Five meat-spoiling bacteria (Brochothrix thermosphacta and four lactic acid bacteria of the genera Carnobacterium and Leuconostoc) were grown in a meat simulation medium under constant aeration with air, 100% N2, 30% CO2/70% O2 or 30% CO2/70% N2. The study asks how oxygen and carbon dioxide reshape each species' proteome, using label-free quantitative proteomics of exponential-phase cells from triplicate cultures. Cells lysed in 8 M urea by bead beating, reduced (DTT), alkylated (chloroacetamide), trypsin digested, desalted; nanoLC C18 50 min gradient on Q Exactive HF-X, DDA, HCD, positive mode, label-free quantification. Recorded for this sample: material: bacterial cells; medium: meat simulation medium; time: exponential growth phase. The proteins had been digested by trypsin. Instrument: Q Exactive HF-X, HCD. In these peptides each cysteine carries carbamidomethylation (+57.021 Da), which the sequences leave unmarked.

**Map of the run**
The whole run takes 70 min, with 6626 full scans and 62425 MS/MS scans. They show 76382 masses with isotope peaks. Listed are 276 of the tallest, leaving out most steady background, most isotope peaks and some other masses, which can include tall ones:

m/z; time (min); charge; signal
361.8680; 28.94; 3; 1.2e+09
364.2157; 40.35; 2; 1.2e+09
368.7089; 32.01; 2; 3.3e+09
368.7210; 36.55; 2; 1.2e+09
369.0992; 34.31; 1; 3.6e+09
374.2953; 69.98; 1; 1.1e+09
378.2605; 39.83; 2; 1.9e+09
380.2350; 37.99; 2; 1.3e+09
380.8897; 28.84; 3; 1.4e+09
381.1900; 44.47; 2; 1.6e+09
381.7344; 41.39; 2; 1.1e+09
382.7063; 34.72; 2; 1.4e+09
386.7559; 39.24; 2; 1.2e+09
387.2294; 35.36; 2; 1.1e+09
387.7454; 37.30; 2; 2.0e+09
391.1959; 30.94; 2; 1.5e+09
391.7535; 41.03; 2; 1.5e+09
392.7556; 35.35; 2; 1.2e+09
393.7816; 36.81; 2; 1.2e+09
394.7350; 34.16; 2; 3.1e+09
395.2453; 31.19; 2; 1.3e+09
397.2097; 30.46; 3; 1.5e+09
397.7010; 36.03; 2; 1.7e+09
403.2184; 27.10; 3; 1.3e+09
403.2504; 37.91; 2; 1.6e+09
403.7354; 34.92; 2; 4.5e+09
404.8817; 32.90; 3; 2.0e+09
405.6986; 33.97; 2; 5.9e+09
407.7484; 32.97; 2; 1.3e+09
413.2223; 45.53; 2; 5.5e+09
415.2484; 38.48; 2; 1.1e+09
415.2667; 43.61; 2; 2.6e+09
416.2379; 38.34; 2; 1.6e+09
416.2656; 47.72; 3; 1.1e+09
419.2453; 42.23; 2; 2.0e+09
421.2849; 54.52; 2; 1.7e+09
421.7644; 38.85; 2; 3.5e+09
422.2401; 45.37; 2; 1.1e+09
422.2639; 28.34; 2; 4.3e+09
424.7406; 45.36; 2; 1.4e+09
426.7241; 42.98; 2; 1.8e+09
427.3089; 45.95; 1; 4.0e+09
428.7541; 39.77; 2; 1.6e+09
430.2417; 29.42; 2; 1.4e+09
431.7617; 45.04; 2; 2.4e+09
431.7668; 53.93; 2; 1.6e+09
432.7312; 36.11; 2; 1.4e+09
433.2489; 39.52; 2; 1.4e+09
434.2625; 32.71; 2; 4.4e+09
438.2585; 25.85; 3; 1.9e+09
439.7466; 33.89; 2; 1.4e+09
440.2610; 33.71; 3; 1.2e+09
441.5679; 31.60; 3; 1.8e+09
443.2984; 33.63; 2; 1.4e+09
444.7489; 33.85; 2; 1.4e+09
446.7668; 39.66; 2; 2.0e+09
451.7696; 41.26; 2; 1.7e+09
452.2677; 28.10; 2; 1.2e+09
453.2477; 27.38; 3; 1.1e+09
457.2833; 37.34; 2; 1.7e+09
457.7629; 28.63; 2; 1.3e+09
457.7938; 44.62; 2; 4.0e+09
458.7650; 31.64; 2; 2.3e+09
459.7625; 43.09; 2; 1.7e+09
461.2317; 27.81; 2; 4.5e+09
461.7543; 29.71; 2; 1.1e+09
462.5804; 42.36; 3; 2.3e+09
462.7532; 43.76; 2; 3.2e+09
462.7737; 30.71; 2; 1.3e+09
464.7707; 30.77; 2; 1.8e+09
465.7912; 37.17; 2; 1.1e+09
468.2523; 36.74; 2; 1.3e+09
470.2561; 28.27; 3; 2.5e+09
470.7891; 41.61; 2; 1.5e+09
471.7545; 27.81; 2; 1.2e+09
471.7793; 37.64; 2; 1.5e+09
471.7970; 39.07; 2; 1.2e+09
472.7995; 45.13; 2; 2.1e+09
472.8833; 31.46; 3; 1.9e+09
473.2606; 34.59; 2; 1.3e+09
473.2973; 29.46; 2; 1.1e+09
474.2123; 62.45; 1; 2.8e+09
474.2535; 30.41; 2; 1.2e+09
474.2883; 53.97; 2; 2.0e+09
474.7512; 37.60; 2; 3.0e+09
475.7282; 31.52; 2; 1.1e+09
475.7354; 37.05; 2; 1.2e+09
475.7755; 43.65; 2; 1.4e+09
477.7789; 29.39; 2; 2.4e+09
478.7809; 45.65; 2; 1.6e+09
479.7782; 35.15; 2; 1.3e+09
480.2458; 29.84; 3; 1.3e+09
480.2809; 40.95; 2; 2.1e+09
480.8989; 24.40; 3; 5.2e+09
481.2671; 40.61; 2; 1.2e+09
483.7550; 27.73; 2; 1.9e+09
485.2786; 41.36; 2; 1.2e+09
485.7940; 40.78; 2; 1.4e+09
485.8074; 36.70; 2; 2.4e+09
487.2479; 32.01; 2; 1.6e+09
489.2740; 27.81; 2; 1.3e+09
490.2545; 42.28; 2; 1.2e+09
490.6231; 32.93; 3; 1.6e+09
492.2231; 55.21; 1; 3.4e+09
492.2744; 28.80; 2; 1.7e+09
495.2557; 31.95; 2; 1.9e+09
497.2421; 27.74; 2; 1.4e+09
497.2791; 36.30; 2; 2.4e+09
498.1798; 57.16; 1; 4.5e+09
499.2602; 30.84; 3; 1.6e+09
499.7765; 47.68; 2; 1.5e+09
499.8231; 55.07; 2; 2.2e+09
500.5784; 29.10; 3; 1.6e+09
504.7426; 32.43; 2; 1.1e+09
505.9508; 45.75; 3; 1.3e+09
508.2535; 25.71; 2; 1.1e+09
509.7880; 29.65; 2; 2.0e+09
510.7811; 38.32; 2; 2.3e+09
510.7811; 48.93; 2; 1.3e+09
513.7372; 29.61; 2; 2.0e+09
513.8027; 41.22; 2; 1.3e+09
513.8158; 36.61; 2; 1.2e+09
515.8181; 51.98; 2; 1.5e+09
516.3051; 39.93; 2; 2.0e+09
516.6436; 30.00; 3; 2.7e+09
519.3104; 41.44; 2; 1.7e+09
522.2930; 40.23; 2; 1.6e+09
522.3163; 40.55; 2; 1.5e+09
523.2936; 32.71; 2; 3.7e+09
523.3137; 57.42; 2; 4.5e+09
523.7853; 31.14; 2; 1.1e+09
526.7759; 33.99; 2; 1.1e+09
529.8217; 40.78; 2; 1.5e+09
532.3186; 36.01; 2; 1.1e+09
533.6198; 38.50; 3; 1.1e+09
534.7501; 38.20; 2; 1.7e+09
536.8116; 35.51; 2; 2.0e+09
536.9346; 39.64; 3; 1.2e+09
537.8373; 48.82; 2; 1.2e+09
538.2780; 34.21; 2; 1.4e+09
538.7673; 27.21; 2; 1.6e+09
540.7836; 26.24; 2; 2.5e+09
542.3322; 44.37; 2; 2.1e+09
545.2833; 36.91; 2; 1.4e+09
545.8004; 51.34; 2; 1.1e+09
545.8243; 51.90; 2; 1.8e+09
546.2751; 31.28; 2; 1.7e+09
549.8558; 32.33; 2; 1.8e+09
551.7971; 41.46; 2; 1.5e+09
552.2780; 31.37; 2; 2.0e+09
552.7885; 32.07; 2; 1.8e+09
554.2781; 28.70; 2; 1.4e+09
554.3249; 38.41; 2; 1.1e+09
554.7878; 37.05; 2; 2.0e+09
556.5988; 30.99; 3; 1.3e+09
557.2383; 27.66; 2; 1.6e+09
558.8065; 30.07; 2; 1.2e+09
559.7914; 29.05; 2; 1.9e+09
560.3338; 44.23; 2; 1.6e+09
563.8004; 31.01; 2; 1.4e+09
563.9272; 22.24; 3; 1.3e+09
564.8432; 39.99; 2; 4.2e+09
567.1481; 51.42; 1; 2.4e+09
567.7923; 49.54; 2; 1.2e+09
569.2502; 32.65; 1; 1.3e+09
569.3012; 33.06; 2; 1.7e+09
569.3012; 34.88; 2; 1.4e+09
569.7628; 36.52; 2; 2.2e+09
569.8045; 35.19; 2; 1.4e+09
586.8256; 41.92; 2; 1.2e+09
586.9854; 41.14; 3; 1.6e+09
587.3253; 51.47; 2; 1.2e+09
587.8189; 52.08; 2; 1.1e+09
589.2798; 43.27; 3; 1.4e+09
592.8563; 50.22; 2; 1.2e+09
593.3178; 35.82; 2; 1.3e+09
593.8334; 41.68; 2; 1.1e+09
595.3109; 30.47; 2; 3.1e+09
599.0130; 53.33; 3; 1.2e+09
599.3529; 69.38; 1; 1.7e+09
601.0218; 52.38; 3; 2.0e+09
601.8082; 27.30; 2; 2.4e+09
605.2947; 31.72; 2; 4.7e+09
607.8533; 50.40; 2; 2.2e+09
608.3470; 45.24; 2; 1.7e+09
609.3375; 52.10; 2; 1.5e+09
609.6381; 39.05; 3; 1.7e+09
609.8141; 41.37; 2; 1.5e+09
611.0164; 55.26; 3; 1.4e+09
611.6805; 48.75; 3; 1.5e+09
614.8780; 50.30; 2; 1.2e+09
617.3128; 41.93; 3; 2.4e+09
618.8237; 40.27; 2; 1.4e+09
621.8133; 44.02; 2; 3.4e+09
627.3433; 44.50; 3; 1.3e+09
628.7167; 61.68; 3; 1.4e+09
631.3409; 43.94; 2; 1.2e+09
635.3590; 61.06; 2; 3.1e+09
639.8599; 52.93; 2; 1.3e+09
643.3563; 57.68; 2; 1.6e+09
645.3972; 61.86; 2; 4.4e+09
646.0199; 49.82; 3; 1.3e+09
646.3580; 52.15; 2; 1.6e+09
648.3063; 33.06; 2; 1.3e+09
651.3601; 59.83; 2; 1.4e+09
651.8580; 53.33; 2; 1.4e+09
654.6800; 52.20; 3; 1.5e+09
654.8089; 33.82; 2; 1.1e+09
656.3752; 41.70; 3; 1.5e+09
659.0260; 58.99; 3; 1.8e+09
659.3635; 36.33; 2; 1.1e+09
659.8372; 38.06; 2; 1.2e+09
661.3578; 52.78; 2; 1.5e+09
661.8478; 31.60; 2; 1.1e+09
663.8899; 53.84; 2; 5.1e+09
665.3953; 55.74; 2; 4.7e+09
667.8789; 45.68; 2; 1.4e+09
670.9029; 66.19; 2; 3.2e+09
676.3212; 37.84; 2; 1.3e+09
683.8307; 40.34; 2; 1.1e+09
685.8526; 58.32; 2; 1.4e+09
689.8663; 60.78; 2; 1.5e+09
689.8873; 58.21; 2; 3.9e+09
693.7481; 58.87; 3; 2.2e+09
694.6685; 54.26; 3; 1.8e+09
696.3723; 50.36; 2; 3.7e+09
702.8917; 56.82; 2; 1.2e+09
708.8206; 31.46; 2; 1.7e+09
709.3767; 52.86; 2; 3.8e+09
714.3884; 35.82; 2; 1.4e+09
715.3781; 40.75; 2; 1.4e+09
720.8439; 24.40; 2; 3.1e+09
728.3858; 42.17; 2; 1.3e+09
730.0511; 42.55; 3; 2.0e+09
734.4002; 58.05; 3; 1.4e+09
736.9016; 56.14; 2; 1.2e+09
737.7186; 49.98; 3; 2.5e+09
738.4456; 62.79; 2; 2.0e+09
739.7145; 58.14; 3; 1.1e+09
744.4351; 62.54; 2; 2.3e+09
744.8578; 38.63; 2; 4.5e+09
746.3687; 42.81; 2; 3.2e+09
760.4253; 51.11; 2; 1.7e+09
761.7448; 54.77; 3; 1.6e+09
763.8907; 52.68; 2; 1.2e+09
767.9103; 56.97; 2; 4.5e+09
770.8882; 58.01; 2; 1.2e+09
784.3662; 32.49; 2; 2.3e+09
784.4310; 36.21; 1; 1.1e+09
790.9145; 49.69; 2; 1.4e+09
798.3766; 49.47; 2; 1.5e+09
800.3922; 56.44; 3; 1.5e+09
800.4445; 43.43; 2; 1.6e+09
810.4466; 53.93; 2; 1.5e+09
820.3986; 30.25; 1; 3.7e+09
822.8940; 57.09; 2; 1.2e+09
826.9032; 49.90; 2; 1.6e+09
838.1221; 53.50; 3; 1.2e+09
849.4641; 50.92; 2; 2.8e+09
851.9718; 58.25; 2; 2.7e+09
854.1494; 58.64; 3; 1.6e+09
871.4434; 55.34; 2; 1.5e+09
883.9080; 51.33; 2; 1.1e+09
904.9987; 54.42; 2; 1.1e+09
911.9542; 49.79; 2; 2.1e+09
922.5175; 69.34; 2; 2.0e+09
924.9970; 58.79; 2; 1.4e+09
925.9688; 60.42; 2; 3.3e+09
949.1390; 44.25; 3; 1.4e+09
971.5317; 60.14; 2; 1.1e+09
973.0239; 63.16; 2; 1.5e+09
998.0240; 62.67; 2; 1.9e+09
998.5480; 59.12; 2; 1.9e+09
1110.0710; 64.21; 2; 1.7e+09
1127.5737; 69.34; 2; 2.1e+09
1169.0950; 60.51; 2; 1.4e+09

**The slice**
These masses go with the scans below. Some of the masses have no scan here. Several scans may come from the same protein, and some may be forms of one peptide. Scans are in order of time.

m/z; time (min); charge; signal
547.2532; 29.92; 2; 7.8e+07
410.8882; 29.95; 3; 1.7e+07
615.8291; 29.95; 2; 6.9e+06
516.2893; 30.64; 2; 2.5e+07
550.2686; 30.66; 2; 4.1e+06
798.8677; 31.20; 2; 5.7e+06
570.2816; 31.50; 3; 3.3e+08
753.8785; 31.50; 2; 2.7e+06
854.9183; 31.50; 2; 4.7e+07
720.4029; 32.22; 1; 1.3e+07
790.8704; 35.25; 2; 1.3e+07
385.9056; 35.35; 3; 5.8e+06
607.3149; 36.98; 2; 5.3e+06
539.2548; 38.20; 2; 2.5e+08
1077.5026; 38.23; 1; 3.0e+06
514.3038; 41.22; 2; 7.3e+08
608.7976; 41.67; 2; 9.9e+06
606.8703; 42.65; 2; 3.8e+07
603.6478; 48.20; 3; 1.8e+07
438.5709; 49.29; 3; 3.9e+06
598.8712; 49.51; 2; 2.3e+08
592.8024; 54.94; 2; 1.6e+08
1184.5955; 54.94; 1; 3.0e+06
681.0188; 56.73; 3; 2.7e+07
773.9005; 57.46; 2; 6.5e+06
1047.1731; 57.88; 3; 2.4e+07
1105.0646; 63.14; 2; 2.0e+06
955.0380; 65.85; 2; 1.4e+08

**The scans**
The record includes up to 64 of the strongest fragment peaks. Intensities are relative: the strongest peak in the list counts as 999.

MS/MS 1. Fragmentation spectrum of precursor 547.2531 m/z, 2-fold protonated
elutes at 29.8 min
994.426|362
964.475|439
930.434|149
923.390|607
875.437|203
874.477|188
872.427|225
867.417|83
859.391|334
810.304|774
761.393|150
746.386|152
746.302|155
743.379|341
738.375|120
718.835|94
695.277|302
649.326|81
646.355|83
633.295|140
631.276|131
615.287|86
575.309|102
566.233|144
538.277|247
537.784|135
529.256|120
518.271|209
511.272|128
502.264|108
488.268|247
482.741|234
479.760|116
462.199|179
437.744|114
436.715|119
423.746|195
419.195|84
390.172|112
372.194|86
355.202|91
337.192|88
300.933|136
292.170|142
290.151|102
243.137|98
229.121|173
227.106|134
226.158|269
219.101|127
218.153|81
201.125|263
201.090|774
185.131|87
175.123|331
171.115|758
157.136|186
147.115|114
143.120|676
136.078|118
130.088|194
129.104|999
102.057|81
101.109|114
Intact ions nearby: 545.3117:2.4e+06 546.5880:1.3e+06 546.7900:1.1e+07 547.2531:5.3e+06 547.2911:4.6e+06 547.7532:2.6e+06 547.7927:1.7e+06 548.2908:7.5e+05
Candidate: VALDEM[Oxidation]EDR, 0.99
From: Protein GrpE (grpE, A0AAW9JZN9)
Peaks accounted for:
102.057 imm E
143.120 a2
171.115 b2
175.123 y1
290.151 y2
419.195 y3
462.199 y7(2+)
566.233 y4
631.276 y5-CH4SO
695.277 y5
746.302 y6-CH4SO
810.304 y6
859.391 y7-CH4SO
923.390 y7
930.434 y8-CH4SO
994.426 y8
Looks chimeric with: KPEYKDIEA, charge 2, m/z 546.79; its peaks: y2 219.101, b2 226.158, b3 355.202, b4 518.271, y5 575.309, y6 738.375, b6 761.393, y7 867.417, b7 874.477, y8 964.475

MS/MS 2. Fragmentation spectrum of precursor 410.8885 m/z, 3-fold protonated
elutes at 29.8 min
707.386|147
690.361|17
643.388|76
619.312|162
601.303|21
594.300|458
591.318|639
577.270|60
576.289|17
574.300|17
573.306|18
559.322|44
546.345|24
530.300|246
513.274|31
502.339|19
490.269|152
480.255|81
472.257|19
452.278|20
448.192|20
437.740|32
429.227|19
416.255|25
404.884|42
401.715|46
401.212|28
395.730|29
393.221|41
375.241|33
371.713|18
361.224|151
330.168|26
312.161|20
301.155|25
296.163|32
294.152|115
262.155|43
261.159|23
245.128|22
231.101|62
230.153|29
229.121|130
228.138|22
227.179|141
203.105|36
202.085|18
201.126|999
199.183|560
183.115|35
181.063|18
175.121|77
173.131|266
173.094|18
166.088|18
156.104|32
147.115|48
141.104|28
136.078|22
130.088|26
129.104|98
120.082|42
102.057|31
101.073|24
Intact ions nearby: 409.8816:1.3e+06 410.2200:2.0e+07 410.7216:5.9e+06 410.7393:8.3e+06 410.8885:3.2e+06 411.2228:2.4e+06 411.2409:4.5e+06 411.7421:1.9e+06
Candidate: QDLNEELKNK, 0.60 / something unlisted, 0.40
From: Protein GrpE (grpE, A0AAW9JZN9), if the peptide is right
Peaks accounted for:
101.073 a1
102.057 imm E
130.088 y1-NH3
147.115 y1
261.159 y2
371.713 y6-H2O(2+)
404.884 prec-H2O(3+)
429.227 y7-NH3(2+)
437.740 y7(2+)
502.339 y4

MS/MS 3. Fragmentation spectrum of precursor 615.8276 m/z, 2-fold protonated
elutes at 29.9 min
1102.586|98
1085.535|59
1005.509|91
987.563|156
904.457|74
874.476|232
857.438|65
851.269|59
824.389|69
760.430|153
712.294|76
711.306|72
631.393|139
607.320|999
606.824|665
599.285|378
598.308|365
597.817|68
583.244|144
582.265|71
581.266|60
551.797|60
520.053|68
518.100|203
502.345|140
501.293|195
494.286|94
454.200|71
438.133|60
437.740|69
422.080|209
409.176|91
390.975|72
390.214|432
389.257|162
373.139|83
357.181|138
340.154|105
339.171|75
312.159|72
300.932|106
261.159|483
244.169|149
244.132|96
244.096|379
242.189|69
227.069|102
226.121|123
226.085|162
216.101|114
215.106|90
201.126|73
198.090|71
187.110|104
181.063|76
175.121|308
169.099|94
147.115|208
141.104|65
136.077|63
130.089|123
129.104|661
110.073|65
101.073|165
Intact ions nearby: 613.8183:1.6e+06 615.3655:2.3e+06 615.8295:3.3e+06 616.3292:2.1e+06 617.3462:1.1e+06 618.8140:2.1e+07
Candidate: QDLNEELKNK, 0.99
From: Protein GrpE (grpE, A0AAW9JZN9)
Peaks accounted for:
101.073 a1
129.104 y1-H2O
130.089 y1-NH3
147.115 y1
216.101 a2
226.085 b2-H2O
227.069 b2-NH3
242.189 int. LK
244.096 b2
244.132 y2-NH3
261.159 y2
339.171 b3-H2O
340.154 b3-NH3
357.181 b3
373.139 int. NEE
389.257 y3
437.740 y7(2+)
454.200 b4-NH3
494.286 y8(2+)
502.345 y4
551.797 y9(2+)
582.265 b5-H2O
583.244 b5-NH3
606.824 prec-H2O(2+)
607.320 prec-NH3(2+)
631.393 y5
711.306 b6-H2O
712.294 b6-NH3
760.430 y6
824.389 b7-H2O
857.438 y7-NH3
874.476 y7
987.563 y8
1102.586 y9

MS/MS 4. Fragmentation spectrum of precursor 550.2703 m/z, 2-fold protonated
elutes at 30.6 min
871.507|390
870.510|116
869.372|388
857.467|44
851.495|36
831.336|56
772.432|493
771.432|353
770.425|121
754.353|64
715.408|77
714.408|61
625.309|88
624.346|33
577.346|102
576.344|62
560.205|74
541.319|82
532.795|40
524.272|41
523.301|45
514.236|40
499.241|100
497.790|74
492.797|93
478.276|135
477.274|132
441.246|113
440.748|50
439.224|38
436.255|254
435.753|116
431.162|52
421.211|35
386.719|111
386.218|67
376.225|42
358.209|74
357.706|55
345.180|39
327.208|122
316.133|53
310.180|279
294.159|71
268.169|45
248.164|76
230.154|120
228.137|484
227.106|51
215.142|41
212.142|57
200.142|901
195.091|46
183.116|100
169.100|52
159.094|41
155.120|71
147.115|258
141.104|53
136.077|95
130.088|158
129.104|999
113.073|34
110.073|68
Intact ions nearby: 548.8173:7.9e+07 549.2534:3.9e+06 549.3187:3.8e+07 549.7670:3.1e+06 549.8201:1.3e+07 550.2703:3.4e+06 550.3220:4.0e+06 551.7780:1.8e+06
Candidate: TKDEWEYK as its M+1 isotope, 0.99
From: YaaL family protein (RAK27_12065, A0AAW9K4B4)
Peaks accounted for:
129.104 y1-H2O
130.088 y1-NH3
136.077 imm Y
147.115 y1
159.094 imm W
212.142 b2-H2O
230.154 b2
310.180 y2
345.180 b3
421.211 y3-H2O
431.162 int. DEW
439.224 y3
499.241 y7(2+)
560.205 int. DEWE
625.309 y4
754.353 y5
869.372 y6

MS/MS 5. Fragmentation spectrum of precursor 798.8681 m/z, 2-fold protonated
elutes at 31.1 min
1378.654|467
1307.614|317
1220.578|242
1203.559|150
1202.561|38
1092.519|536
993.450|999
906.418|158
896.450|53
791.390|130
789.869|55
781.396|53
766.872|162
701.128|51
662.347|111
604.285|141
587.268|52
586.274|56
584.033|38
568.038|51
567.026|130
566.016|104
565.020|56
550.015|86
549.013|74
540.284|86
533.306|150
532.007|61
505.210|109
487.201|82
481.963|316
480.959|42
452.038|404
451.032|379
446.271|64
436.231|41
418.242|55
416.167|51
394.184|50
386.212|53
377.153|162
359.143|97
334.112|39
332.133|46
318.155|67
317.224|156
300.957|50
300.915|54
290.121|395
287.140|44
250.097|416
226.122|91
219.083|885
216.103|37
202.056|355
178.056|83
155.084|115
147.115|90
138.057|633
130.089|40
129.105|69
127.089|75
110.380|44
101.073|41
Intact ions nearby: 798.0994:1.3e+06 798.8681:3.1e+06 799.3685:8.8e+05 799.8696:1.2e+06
Candidate: AM[Oxidation]ASQVSDEESEGLK, 0.99
From: Protein GrpE (grpE, A0AAW9JZN9)
Peaks accounted for:
101.073 imm Q
129.105 y1-H2O
130.089 y1-NH3
147.115 y1
155.084 b2-CH4SO
219.083 b2
226.122 b3-CH4SO
287.140 int. ASQ
290.121 b3
317.224 y3
359.143 b4-H2O
377.153 b4
386.212 int. ASQV
446.271 y4
487.201 b5-H2O
505.210 b5
533.306 y5
540.284 b6-CH4SO
586.274 b6-H2O
604.285 b6
662.347 y6
766.872 prec-CH4SO(2+)
789.869 prec-H2O(2+)
791.390 y7
906.418 y8
993.450 y9
1092.519 y10
1202.561 y11-H2O
1203.559 y11-NH3
1220.578 y11
1307.614 y12
1378.654 y13

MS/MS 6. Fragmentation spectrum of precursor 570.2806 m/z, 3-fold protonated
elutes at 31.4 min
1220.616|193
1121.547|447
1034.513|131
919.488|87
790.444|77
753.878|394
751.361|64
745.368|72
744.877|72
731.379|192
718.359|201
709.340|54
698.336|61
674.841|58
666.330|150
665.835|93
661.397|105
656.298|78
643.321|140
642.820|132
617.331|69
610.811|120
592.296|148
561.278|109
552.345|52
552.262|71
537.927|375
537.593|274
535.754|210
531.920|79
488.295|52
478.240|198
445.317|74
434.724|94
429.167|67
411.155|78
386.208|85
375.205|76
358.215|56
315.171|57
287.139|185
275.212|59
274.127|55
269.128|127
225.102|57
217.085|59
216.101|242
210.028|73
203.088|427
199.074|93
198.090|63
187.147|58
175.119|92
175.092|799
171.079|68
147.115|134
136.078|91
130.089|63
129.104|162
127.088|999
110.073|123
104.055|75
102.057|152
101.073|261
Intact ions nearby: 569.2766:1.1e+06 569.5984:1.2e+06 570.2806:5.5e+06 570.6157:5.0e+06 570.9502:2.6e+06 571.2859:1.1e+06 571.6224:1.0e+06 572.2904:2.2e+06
Candidate: AMASQVSDEESEGLKK, 0.99
From: Protein GrpE (grpE, A0AAW9JZN9)
Peaks accounted for:
101.073 imm Q
102.057 imm E
104.055 imm M
129.104 y1-H2O
130.089 y1-NH3
147.115 y1
175.092 a2
198.090 int. SQ-H2O
199.074 int. ES-H2O
203.088 b2
216.101 int. SQ
217.085 int. ES
269.128 int. ASQ-H2O
274.127 b3
275.212 y2
287.139 int. ASQ
315.171 int. SQV
386.208 int. ASQV
445.317 y4
561.278 y10(2+)
610.811 y11(2+)
661.397 y6
665.835 y12-H2O(2+)
666.330 y12-NH3(2+)
674.841 y12(2+)
718.359 y13(2+)
744.877 y14-H2O(2+)
745.368 y14-NH3(2+)
753.878 y14(2+)
790.444 y7
919.488 y8
1034.513 y9
1121.547 y10
1220.616 y11

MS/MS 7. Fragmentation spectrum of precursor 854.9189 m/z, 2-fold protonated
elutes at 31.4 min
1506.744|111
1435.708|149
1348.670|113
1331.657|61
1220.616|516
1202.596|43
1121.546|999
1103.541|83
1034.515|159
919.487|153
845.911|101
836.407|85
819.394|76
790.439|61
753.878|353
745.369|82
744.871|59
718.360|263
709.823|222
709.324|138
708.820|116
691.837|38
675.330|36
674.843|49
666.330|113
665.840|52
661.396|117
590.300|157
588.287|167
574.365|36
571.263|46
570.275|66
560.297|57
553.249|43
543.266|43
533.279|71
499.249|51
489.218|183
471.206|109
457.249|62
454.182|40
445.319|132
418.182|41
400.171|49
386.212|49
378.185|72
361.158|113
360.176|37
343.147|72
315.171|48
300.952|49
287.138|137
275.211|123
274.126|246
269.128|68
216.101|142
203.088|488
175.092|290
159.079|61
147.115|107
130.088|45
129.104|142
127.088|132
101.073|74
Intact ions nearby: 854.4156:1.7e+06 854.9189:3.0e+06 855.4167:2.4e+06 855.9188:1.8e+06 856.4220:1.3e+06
The same neutral mass as scan 6, at another charge and at about the same time. Shared peaks include that scan's y7, y8, y9, y10, y11, y12(2+), y13(2+) and y14(2+).
Candidate: AMASQVSDEESEGLKK, 0.99
From: Protein GrpE (grpE, A0AAW9JZN9)
Peaks accounted for:
101.073 imm Q
129.104 y1-H2O
130.088 y1-NH3
147.115 y1
159.079 int. AS
175.092 a2
203.088 b2
216.101 int. SQ
269.128 int. ASQ-H2O
274.126 b3
275.211 y2
287.138 int. ASQ
315.171 int. SQV
343.147 b4-H2O
361.158 b4
418.182 int. MASQ
445.319 y4
471.206 b5-H2O
489.218 b5
560.297 a6
570.275 b6-H2O
571.263 b6-NH3
574.365 y5
588.287 b6
661.396 y6
665.840 y12-H2O(2+)
666.330 y12-NH3(2+)
674.843 y12(2+)
718.360 y13(2+)
744.871 y14-H2O(2+)
745.369 y14-NH3(2+)
753.878 y14(2+)
790.439 y7
819.394 y15(2+)
845.911 prec-H2O(2+)
919.487 y8
1034.515 y9
1103.541 y10-H2O
1121.546 y10
1202.596 y11-H2O
1220.616 y11
1331.657 y12-NH3
1348.670 y12
1435.708 y13
1506.744 y14

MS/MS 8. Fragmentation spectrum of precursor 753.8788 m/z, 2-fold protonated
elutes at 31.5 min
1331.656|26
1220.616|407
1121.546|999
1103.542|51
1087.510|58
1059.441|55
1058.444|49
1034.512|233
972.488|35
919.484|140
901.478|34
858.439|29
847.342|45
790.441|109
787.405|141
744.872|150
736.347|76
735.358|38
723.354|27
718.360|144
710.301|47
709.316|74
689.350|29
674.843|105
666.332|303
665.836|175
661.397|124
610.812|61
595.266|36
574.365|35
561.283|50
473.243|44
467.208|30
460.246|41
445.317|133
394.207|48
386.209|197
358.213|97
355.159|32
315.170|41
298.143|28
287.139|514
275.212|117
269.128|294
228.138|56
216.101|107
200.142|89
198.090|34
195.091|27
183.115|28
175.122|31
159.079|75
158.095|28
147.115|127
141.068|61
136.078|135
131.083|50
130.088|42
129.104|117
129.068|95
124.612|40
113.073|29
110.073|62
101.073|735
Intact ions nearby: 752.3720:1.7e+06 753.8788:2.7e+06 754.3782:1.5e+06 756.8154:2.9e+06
Relative to scan 6, this peptide measures about 202.08 Da lighter. The two peak together, so the shorter may have broken off the longer in the ion source. Shared peaks include scan 6's y8, y9, y10, y10(2+), y11, y11(2+), y12(2+) and y13(2+).
Candidate: ASQVSDEESEGLKK, 0.99
From: Protein GrpE (grpE, A0AAW9JZN9)
Peaks accounted for:
101.073 imm Q
129.104 y1-H2O
130.088 y1-NH3
131.083 a2
141.068 b2-H2O
147.115 y1
159.079 b2
198.090 int. SQ-H2O
200.142 int. QV-CO
216.101 int. SQ
228.138 int. QV
269.128 b3-H2O
275.212 y2
287.139 b3
315.170 int. SQV
358.213 a4
386.209 b4
445.317 y4
460.246 y8(2+)
473.243 b5
561.283 y10(2+)
574.365 y5
610.812 y11(2+)
661.397 y6
665.836 y12-H2O(2+)
666.332 y12-NH3(2+)
674.843 y12(2+)
718.360 y13(2+)
744.872 prec-H2O(2+)
790.441 y7
901.478 y8-H2O
919.484 y8
1034.512 y9
1103.542 y10-H2O
1121.546 y10
1220.616 y11
1331.656 y12-NH3

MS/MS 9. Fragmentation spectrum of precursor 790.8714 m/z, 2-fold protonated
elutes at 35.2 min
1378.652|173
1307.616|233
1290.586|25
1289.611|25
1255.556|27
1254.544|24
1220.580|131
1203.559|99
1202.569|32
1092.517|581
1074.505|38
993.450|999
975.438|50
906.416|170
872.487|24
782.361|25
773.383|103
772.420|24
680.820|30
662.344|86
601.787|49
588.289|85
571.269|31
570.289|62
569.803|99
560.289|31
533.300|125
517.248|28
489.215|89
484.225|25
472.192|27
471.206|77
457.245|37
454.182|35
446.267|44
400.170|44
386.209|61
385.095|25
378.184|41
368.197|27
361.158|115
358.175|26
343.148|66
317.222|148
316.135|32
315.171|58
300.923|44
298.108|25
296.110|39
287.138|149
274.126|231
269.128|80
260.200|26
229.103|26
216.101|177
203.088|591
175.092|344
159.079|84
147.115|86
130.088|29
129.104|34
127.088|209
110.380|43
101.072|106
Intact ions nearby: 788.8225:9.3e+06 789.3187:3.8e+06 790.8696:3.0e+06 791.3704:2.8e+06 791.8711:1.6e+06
Against scan 5, the neutral mass is about 15.99 Da lighter. The peaks in common include scan 5's y5, y6, y8, y9, y10, y11, y12 and y13. Shifted by that mass: that scan's b2 to 203.088, b3 to 274.126, b4 to 361.158, b5 to 489.215, b6 to 588.289.
Candidate: AMASQVSDEESEGLK, 0.99
From: Protein GrpE (grpE, A0AAW9JZN9)
Peaks accounted for:
101.072 imm Q
129.104 y1-H2O
130.088 y1-NH3
147.115 y1
159.079 int. AS
175.092 a2
203.088 b2
216.101 int. SQ
260.200 y2
269.128 int. ASQ-H2O
274.126 b3
287.138 int. ASQ
315.171 int. SQV
317.222 y3
343.148 b4-H2O
361.158 b4
386.209 int. ASQV
446.267 y4
471.206 b5-H2O
472.192 b5-NH3
489.215 b5
533.300 y5
560.289 a6
588.289 b6
601.787 y11-H2O(2+)
662.344 y6
680.820 y13-H2O(2+)
773.383 y7-H2O
782.361 prec-NH3(2+)
906.416 y8
975.438 y9-H2O
993.450 y9
1074.505 y10-H2O
1092.517 y10
1202.569 y11-H2O
1203.559 y11-NH3
1220.580 y11
1289.611 y12-H2O
1290.586 y12-NH3
1307.616 y12
1378.652 y13

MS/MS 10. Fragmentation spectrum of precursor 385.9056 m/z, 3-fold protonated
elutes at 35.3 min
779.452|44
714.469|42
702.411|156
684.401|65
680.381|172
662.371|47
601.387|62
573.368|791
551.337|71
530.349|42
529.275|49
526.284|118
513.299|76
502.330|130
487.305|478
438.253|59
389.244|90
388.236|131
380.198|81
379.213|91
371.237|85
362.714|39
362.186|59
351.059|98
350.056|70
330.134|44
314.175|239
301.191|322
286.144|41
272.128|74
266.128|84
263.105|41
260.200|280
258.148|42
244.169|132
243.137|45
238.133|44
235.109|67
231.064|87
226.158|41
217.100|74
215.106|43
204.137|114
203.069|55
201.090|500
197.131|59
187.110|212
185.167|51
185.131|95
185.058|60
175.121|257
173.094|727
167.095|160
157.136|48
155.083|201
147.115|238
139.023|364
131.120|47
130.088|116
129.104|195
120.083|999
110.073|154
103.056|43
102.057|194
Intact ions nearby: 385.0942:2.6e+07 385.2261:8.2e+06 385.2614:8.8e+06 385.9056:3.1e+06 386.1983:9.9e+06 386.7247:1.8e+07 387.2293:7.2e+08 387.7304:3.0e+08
Candidate: LQAELANIRK, 0.85 / something unlisted, 0.15
From: Protein GrpE (grpE, A0AAW9JZN9)
Peaks accounted for:
102.057 imm E
129.104 y1-H2O
130.088 y1-NH3
147.115 y1
513.299 y9-NH3(2+)
530.349 y4
601.387 y5
714.469 y6

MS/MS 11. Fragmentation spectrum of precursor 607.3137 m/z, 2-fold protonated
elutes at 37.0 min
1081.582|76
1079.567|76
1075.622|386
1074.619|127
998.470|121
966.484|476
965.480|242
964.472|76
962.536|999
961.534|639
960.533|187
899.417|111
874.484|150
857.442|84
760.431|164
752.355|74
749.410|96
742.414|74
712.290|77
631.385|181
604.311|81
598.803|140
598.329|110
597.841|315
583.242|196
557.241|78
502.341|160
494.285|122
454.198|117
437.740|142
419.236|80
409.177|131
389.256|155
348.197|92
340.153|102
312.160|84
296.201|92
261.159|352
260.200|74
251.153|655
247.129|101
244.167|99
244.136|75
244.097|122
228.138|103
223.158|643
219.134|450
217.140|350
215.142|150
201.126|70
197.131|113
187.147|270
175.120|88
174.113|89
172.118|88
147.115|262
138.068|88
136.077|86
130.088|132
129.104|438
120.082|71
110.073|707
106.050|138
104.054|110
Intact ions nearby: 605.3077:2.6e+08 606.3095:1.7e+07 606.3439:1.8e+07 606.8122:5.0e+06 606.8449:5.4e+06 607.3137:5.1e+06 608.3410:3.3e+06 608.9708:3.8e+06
Compared with scan 3, this peptide measures about 17.03 Da lighter. Recurring here: scan 3's y2, y3, y4, y5, y6, y7, y7(2+) and y8(2+). Shifted by that mass: that scan's b3 to 340.153.
Candidate: [Gln->pyro-Glu]-QDLNEELKNK, 0.99
From: Protein GrpE (grpE, A0AAW9JZN9)
Peaks accounted for:
129.104 y1-H2O
130.088 y1-NH3
147.115 y1
244.136 y2-NH3
261.159 y2
312.160 a3
340.153 b3
389.256 y3
437.740 y7(2+)
454.198 b4
494.285 y8(2+)
502.341 y4
583.242 b5
598.803 prec-NH3(2+)
631.385 y5
712.290 b6
742.414 y6-H2O
760.431 y6
857.442 y7-NH3
874.484 y7

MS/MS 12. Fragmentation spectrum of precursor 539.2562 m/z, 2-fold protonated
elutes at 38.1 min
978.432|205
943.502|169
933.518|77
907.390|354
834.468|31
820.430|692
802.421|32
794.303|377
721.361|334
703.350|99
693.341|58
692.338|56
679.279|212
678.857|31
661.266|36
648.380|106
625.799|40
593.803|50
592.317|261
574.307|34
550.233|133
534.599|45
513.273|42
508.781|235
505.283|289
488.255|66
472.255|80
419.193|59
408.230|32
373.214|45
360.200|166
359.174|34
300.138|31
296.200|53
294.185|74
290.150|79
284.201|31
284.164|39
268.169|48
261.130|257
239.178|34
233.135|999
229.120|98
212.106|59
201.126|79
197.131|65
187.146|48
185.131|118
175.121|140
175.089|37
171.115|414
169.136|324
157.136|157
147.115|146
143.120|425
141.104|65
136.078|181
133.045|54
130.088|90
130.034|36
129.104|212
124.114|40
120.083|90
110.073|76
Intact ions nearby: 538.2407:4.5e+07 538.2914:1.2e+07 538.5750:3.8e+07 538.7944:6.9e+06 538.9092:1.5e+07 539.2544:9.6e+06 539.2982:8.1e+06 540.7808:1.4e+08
Relative to scan 1, the neutral mass is about 15.99 Da lighter. Recurring here: scan 1's b2, y1, y2 and y3. Shifted by that mass: scan 1's y4 to 550.233, y5 to 679.279, y6 to 794.303, y7 to 907.390, y8 to 978.432.
Candidate: VALDEMEDR, 0.99
From: Protein GrpE (grpE, A0AAW9JZN9)
Peaks accounted for:
143.120 a2
171.115 b2
175.121 y1
284.201 b3
290.150 y2
419.193 y3
550.233 y4
661.266 y5-H2O
679.279 y5
794.303 y6
907.390 y7
978.432 y8

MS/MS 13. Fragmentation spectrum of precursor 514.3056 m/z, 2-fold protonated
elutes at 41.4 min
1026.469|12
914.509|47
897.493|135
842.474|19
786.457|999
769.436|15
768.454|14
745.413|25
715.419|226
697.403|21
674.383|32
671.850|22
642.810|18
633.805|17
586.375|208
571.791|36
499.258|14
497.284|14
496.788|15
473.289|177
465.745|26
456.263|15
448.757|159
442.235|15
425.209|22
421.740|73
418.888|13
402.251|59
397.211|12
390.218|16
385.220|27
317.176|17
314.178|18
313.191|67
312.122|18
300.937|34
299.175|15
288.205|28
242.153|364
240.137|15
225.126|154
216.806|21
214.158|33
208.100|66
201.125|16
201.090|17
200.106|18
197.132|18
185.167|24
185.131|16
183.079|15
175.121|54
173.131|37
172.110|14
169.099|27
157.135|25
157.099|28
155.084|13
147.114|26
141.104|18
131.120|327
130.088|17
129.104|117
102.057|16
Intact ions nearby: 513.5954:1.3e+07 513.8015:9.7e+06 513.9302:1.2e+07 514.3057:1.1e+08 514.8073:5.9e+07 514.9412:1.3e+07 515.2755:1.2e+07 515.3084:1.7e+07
Relative to scan 10, this peptide measures about 128.10 Da lighter. Shifted by that mass: that scan's y4 to 402.251 (y3 here), y5 to 473.289 (y4 here), y6 to 586.375 (y5 here).
Candidate: LQAELANIR, 0.99
From: Protein GrpE (grpE, A0AAW9JZN9)
Peaks accounted for:
102.057 imm E
157.135 int. LA-CO
172.110 int. QA-CO
175.121 y1
183.079 int. AE-H2O
185.131 int. LA
200.106 int. QA
201.090 int. AE
214.158 a2
225.126 b2-NH3
242.153 b2
288.205 y2
299.175 int. LAN
313.191 b3
314.178 int. AEL
402.251 y3
425.209 b4-NH3
442.235 b4
448.757 y8-H2O(2+)
456.263 y4-NH3
473.289 y4
586.375 y5
697.403 y6-H2O
715.419 y6
769.436 y7-NH3
786.457 y7
897.493 y8-NH3
914.509 y8

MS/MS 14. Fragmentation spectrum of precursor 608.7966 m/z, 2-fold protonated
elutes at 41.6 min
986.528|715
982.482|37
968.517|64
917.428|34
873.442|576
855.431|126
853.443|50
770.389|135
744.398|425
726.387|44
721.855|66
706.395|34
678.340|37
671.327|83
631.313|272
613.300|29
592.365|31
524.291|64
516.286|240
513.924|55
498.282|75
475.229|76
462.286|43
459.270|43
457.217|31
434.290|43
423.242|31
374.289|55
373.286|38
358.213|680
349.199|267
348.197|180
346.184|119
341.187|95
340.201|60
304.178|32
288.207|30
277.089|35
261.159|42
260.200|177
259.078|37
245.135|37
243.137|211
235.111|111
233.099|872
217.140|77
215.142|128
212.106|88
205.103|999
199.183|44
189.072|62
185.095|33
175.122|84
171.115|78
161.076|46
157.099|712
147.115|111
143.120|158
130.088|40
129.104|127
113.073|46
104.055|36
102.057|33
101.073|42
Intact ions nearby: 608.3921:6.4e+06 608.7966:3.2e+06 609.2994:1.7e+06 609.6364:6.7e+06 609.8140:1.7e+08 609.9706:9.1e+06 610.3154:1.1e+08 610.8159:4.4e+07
Candidate: GLEM[Oxidation]VM[Oxidation]TTFR, 0.90
From: Protein GrpE (grpE, A0AAW9JZN9)
Peaks accounted for:
102.057 imm E
104.055 imm M
143.120 a2
171.115 b2
175.122 y1
423.242 y3
524.291 y4
671.327 y5
706.395 y6-CH4SO
770.389 y6
917.428 y7
982.482 y8-CH4SO

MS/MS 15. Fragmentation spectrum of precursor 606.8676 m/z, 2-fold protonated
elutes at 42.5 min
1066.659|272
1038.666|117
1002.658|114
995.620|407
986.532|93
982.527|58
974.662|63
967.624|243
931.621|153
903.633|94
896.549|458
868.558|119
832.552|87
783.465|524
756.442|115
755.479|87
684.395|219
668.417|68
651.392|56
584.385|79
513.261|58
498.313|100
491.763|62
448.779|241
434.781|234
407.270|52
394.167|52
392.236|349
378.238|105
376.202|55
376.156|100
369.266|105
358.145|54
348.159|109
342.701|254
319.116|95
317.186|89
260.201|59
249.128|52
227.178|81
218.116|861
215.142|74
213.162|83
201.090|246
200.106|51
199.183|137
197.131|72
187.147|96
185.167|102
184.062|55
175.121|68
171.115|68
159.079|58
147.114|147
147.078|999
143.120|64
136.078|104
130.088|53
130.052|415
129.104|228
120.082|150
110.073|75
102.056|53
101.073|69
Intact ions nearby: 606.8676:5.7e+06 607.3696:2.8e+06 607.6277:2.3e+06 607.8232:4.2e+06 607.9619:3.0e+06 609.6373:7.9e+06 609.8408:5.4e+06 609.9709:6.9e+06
Candidate: VLRPAM[Oxidation]VIVAQ, 0.99
From: Protein GrpE (grpE, A0AAW9JZN9)
Peaks accounted for:
101.073 imm Q
130.052 y1-NH3
143.120 int. VA-CO
147.078 y1
171.115 int. VA
185.167 a2
200.106 y2-H2O
201.090 y2-NH3
213.162 b2
218.116 y2
317.186 y3
342.701 b6(2+)
369.266 b3
392.236 b7(2+)
448.779 b8(2+)
498.313 b9(2+)
684.395 b6
783.465 b7
832.552 b8-CH4SO
868.558 a8
896.549 b8
931.621 b9-CH4SO
967.624 a9
995.620 b9
1002.658 b10-CH4SO
1038.666 a10
1066.659 b10

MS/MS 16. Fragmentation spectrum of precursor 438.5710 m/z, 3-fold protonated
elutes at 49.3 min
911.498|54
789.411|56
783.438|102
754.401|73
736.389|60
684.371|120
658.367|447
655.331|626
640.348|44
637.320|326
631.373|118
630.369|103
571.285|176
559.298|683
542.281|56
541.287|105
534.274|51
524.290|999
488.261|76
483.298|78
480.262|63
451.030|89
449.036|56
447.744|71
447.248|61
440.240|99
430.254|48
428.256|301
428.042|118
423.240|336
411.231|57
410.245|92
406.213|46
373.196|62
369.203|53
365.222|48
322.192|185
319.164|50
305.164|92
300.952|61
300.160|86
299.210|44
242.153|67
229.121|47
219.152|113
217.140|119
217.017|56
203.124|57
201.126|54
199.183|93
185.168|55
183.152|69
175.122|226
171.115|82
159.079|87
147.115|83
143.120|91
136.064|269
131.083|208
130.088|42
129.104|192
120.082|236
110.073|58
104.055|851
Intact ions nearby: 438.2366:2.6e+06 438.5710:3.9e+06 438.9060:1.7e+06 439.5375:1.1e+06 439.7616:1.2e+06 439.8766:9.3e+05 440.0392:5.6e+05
Candidate: KGLEMVMTTFR as its M+1 isotope, 0.99
From: Protein GrpE (grpE, A0AAW9JZN9)
Peaks accounted for:
104.055 imm M
120.082 imm F
143.120 int. GL-CO
171.115 int. GL
175.122 y1
299.210 b3
300.160 int. GLE
305.164 y2-NH3
319.164 y5-H2O(2+)
322.192 y2
406.213 y3-NH3
410.245 b4-H2O
411.231 b4-NH3
423.240 y3
428.256 b4
524.290 y4
541.287 b5-H2O
559.298 b5
630.369 a6
631.373 a6 M+1
637.320 y5-H2O
655.331 y5
658.367 b6
736.389 y6-H2O
754.401 y6
789.411 b7

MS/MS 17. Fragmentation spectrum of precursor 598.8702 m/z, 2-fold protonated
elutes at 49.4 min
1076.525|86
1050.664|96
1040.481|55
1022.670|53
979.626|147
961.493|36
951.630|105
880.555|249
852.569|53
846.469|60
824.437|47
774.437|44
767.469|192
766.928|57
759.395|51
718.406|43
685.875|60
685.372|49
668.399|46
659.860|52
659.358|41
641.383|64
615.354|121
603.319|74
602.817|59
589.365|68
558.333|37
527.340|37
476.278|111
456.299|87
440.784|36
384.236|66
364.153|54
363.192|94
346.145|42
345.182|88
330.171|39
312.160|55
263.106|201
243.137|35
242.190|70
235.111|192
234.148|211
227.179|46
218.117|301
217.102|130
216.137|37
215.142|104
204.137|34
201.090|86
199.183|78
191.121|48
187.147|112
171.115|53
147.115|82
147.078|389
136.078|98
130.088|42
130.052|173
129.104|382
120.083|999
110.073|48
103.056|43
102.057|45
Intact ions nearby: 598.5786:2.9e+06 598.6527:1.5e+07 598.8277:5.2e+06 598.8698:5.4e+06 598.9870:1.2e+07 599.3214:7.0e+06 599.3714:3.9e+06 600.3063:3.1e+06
Compared with scan 15, this peptide measures about 15.99 Da lighter. The peaks in common include scan 15's y1 and y2. Moved by the same mass, divided by the ion's charge: scan 15's b6 to 668.399, b7 to 767.469, b7(2+) to 384.236, b8 to 880.555, b8(2+) to 440.784.
Candidate: VLRPAMVIVAQ, 0.99
From: Protein GrpE (grpE, A0AAW9JZN9)
Peaks accounted for:
130.052 y1-NH3
147.078 y1
201.090 y2-NH3
218.117 y2
384.236 b7(2+)
440.784 b8(2+)
668.399 b6
767.469 b7
880.555 b8
951.630 a9
979.626 b9
1022.670 a10
1050.664 b10

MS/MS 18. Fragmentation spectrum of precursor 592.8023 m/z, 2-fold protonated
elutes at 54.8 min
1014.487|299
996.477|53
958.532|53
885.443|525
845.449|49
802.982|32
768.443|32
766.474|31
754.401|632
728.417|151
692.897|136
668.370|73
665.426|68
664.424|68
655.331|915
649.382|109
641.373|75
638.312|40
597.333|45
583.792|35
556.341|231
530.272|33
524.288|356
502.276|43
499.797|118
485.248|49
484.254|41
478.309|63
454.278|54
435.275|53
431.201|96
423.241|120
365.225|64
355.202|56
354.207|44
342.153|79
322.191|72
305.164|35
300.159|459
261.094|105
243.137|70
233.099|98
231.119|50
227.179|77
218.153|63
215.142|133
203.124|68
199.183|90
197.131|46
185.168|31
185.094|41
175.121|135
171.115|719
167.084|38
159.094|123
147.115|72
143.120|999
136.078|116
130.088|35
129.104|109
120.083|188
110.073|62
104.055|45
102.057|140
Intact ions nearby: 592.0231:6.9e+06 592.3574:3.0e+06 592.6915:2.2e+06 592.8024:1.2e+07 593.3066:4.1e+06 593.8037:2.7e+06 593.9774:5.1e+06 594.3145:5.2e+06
Compared with scan 14, this peptide measures about 31.99 Da lighter. Shared peaks include scan 14's b2, y1, y3 and y4. Moved by the same mass: scan 14's y7 to 885.443.
Candidate: GLEMVMTTFR, 0.99
From: Protein GrpE (grpE, A0AAW9JZN9)
Peaks accounted for:
102.057 imm E
104.055 imm M
120.083 imm F
143.120 a2
171.115 b2
175.121 y1
203.124 int. MV-CO
215.142 int. LE-CO
231.119 int. MV
233.099 int. MT
243.137 int. LE
261.094 int. EM
300.159 b3
305.164 y2-NH3
322.191 y2
423.241 y3
431.201 b4
502.276 a5
524.288 y4
530.272 b5
583.792 prec-H2O(2+)
655.331 y5
754.401 y6
885.443 y7
996.477 y8-H2O
1014.487 y8

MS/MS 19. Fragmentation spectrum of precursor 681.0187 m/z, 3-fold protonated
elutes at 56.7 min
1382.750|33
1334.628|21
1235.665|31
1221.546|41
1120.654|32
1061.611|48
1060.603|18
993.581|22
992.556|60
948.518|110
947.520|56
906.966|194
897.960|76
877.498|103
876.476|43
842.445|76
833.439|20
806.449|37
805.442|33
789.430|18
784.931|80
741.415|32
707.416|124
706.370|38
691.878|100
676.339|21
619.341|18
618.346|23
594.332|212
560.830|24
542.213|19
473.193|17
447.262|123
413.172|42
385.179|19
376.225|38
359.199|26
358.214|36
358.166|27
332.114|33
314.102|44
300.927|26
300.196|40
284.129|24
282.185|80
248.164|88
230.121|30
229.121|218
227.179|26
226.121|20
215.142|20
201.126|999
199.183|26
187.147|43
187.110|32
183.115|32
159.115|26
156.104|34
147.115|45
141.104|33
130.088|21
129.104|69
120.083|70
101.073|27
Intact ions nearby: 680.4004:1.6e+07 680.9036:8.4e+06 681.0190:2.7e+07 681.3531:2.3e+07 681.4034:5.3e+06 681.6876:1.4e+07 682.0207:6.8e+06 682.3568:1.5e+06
Candidate: DIEDSVFDKDGLLFAQTK, 0.99
From: YaaL family protein (RAK27_12065, A0AAW9K4B4)
Peaks accounted for:
101.073 imm Q
120.083 imm F
129.104 y1-H2O
130.088 y1-NH3
147.115 y1
199.183 int. LL-CO
201.126 a2
227.179 int. LL
229.121 b2
248.164 y2
314.102 int. EDS-H2O
332.114 int. EDS
358.166 b3
358.214 y3-H2O
359.199 y3-NH3
376.225 y3
447.262 y4
473.193 b4
542.213 b5-H2O
560.830 y10(2+)
594.332 y5
618.346 y11(2+)
691.878 y12(2+)
707.416 y6
741.415 y13(2+)
784.931 y14(2+)
833.439 y15-H2O(2+)
842.445 y15(2+)
897.960 y16-H2O(2+)
906.966 y16(2+)
992.556 y9
1120.654 y10
1221.546 b11
1334.628 b12
1382.750 y12
Looks chimeric with: VSLLAAVSEETIK, charge 2, m/z 680.40; its peaks: b2 187.110, b3 300.196, y5 619.341, y6 706.370, y7 805.442, y8 876.476, y9 947.520, y10 1060.603

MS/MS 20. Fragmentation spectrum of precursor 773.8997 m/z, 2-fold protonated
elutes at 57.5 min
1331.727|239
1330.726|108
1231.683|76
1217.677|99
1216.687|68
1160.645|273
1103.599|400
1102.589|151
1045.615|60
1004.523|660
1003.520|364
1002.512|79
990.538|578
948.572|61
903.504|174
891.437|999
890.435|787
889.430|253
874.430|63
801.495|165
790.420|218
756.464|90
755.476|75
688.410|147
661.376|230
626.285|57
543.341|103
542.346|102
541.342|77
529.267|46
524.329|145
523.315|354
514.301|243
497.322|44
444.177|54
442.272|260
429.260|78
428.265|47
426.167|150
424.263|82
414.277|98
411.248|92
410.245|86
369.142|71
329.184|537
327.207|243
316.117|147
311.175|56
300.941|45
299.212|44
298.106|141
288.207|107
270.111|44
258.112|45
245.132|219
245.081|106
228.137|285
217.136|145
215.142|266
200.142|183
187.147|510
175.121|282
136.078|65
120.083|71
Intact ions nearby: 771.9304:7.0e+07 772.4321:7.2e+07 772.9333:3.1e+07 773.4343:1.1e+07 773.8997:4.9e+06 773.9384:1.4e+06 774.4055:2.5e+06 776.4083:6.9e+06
Candidate: EDAAGLSLEFPEIR, 0.99
From: 1-deoxy-D-xylulose 5-phosphate reductoisomerase (dxr, A0AAW9K0T2)
Peaks accounted for:
120.083 imm F
175.121 y1
245.081 b2
258.112 int. DAA
288.207 y2
298.106 b3-H2O
316.117 b3
329.184 int. AGLS
369.142 b4-H2O
426.167 b5-H2O
444.177 b5
514.301 y4
626.285 b7-H2O
661.376 y5
790.420 y6
903.504 y7
990.538 y8
1160.645 y10
1231.683 y11

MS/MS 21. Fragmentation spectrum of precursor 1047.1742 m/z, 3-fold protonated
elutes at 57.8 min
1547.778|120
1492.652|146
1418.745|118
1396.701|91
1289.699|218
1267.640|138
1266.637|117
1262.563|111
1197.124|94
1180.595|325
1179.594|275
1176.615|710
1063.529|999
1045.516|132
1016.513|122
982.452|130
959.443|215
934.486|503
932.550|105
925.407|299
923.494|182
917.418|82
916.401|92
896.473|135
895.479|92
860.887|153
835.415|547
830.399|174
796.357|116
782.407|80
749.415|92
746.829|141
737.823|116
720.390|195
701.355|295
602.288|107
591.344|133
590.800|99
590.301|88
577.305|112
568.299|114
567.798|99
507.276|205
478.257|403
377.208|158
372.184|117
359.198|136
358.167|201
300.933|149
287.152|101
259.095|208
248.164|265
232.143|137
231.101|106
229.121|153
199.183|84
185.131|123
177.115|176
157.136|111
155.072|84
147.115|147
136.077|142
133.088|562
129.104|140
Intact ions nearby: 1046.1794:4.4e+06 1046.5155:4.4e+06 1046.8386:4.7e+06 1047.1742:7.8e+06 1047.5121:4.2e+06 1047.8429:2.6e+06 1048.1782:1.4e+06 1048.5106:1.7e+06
Candidate: NKTEEVEESTDTEVEELIEVDELTETK as its M+1 isotope, 0.99
From: Protein GrpE (grpE, A0AAW9JZN9)
Peaks accounted for:
129.104 y1-H2O
147.115 y1
229.121 int. EV
231.101 int. TE
248.164 y2
259.095 int. EE
358.167 int. EEV
359.198 y3-H2O
372.184 int. EEL
377.208 y3
478.257 y4
591.344 y5
602.288 b5
701.355 b6
720.390 y6
737.823 b13-H2O(2+)
746.829 b13(2+)
796.357 b14(2+)
830.399 b7
835.415 y7
860.887 b15(2+)
916.401 b16-H2O(2+)
925.407 b16(2+)
934.486 y8
959.443 b8
1045.516 y9-H2O
1063.529 y9
1176.615 y10
1262.563 b11
1289.699 y11
1418.745 y12
1492.652 b13
1547.778 y13

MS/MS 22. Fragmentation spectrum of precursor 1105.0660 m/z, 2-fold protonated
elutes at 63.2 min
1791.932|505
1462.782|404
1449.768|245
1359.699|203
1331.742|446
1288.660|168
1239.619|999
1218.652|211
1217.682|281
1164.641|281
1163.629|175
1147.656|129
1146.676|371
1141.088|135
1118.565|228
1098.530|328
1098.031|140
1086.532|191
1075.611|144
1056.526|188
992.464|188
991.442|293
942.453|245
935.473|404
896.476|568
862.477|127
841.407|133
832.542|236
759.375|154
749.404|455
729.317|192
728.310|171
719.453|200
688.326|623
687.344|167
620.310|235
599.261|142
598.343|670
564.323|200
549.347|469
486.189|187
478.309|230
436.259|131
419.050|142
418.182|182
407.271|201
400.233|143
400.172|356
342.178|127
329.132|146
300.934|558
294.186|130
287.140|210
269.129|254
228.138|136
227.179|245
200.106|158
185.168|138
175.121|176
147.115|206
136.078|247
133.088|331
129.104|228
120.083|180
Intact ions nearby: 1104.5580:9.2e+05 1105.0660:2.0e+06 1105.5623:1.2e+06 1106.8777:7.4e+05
Candidate: MGGTAPTMMNAANEIAVAAFIK, 0.90
From: 1-deoxy-D-xylulose 5-phosphate reductoisomerase (dxr, A0AAW9K0T2)
Peaks accounted for:
120.083 imm F
129.104 y1-H2O
147.115 y1
287.140 int. GGTA
329.132 b4-H2O
400.172 b5-H2O
407.271 y3
418.182 b5
478.309 y4
549.347 y5
719.453 y7
729.317 b8-H2O
832.542 y8
896.476 y17(2+)
1075.611 y10
1146.676 y11
1331.742 y13
1462.782 y14
1791.932 y17

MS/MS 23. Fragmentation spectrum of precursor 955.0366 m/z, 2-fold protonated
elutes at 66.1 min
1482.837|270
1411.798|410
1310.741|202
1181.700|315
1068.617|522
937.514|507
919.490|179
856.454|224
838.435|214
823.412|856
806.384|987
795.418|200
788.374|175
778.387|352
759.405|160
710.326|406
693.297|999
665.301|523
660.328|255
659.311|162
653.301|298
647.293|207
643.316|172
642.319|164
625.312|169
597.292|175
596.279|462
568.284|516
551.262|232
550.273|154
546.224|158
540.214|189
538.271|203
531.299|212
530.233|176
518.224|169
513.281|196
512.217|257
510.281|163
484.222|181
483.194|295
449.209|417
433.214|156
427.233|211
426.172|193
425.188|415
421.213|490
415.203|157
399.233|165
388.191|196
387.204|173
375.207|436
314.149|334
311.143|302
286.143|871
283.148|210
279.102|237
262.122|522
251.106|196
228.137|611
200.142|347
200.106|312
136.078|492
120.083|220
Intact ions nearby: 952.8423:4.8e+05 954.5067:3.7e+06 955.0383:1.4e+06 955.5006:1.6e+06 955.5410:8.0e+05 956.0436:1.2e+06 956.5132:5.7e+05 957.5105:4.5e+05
Candidate: AQNLATELLPVIDNLER, 0.99
From: Protein GrpE (grpE, A0AAW9JZN9)
Peaks accounted for:
200.106 b2
314.149 b3
399.233 y3-H2O
427.233 b4
513.281 y4-H2O
531.299 y4
759.405 y6
937.514 b9-NH3
1068.617 y9
1181.700 y10
1310.741 y11
1411.798 y12
1482.837 y13

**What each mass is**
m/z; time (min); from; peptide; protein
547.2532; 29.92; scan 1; VALDEM[Oxidation]EDR; grpE
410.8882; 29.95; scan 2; QDLNEELKNK (uncertain); grpE, if the peptide is right
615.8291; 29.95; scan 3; QDLNEELKNK; grpE
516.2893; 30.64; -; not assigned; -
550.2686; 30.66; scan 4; TKDEWEYK as its M+1 isotope; YaaL family protein (A0AAW9K4B4)
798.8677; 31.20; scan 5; AM[Oxidation]ASQVSDEESEGLK; grpE
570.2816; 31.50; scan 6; AMASQVSDEESEGLKK; grpE
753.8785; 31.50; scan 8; ASQVSDEESEGLKK; grpE
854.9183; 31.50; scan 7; AMASQVSDEESEGLKK; grpE
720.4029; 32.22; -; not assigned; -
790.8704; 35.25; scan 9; AMASQVSDEESEGLK; grpE
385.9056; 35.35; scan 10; LQAELANIRK; grpE
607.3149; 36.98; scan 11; [Gln->pyro-Glu]-QDLNEELKNK; grpE
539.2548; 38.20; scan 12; VALDEMEDR; grpE
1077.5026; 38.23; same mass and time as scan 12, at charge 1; VALDEMEDR; grpE
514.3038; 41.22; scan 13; LQAELANIR; grpE
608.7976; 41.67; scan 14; GLEM[Oxidation]VM[Oxidation]TTFR; grpE
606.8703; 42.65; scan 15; VLRPAM[Oxidation]VIVAQ; grpE
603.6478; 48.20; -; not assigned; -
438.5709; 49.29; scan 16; KGLEMVMTTFR as its M+1 isotope; grpE
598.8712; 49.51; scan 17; VLRPAMVIVAQ; grpE
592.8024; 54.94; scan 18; GLEMVMTTFR; grpE
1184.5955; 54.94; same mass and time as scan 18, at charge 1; GLEMVMTTFR; grpE
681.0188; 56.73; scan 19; DIEDSVFDKDGLLFAQTK; YaaL family protein (A0AAW9K4B4)
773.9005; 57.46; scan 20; EDAAGLSLEFPEIR; dxr
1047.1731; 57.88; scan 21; NKTEEVEESTDTEVEELIEVDELTETK as its M+1 isotope; grpE
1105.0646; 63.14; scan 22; MGGTAPTMMNAANEIAVAAFIK; dxr
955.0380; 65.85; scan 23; AQNLATELLPVIDNLER; grpE

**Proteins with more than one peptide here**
- Scans 1, 3, 5, 6, 7, 8, 9, 10, 11, 12, 13, 14, 15, 16, 17, 18, 21 and 23: 12 peptides of Protein GrpE (grpE, A0AAW9JZN9). These scans cover residues 7-50, 54-63, 77-119 and 173-183 of its 183 residues. Scan 2 may belong here too.
- Scans 4 and 19: 2 peptides of YaaL family protein (RAK27_12065, A0AAW9K4B4). These scans cover residues 26-33 and 35-52 of its 76 residues.
- Scans 20 and 22: 2 peptides of 1-deoxy-D-xylulose 5-phosphate reductoisomerase (dxr, A0AAW9K0T2). These scans cover residues 60-73 and 314-335 of its 380 residues.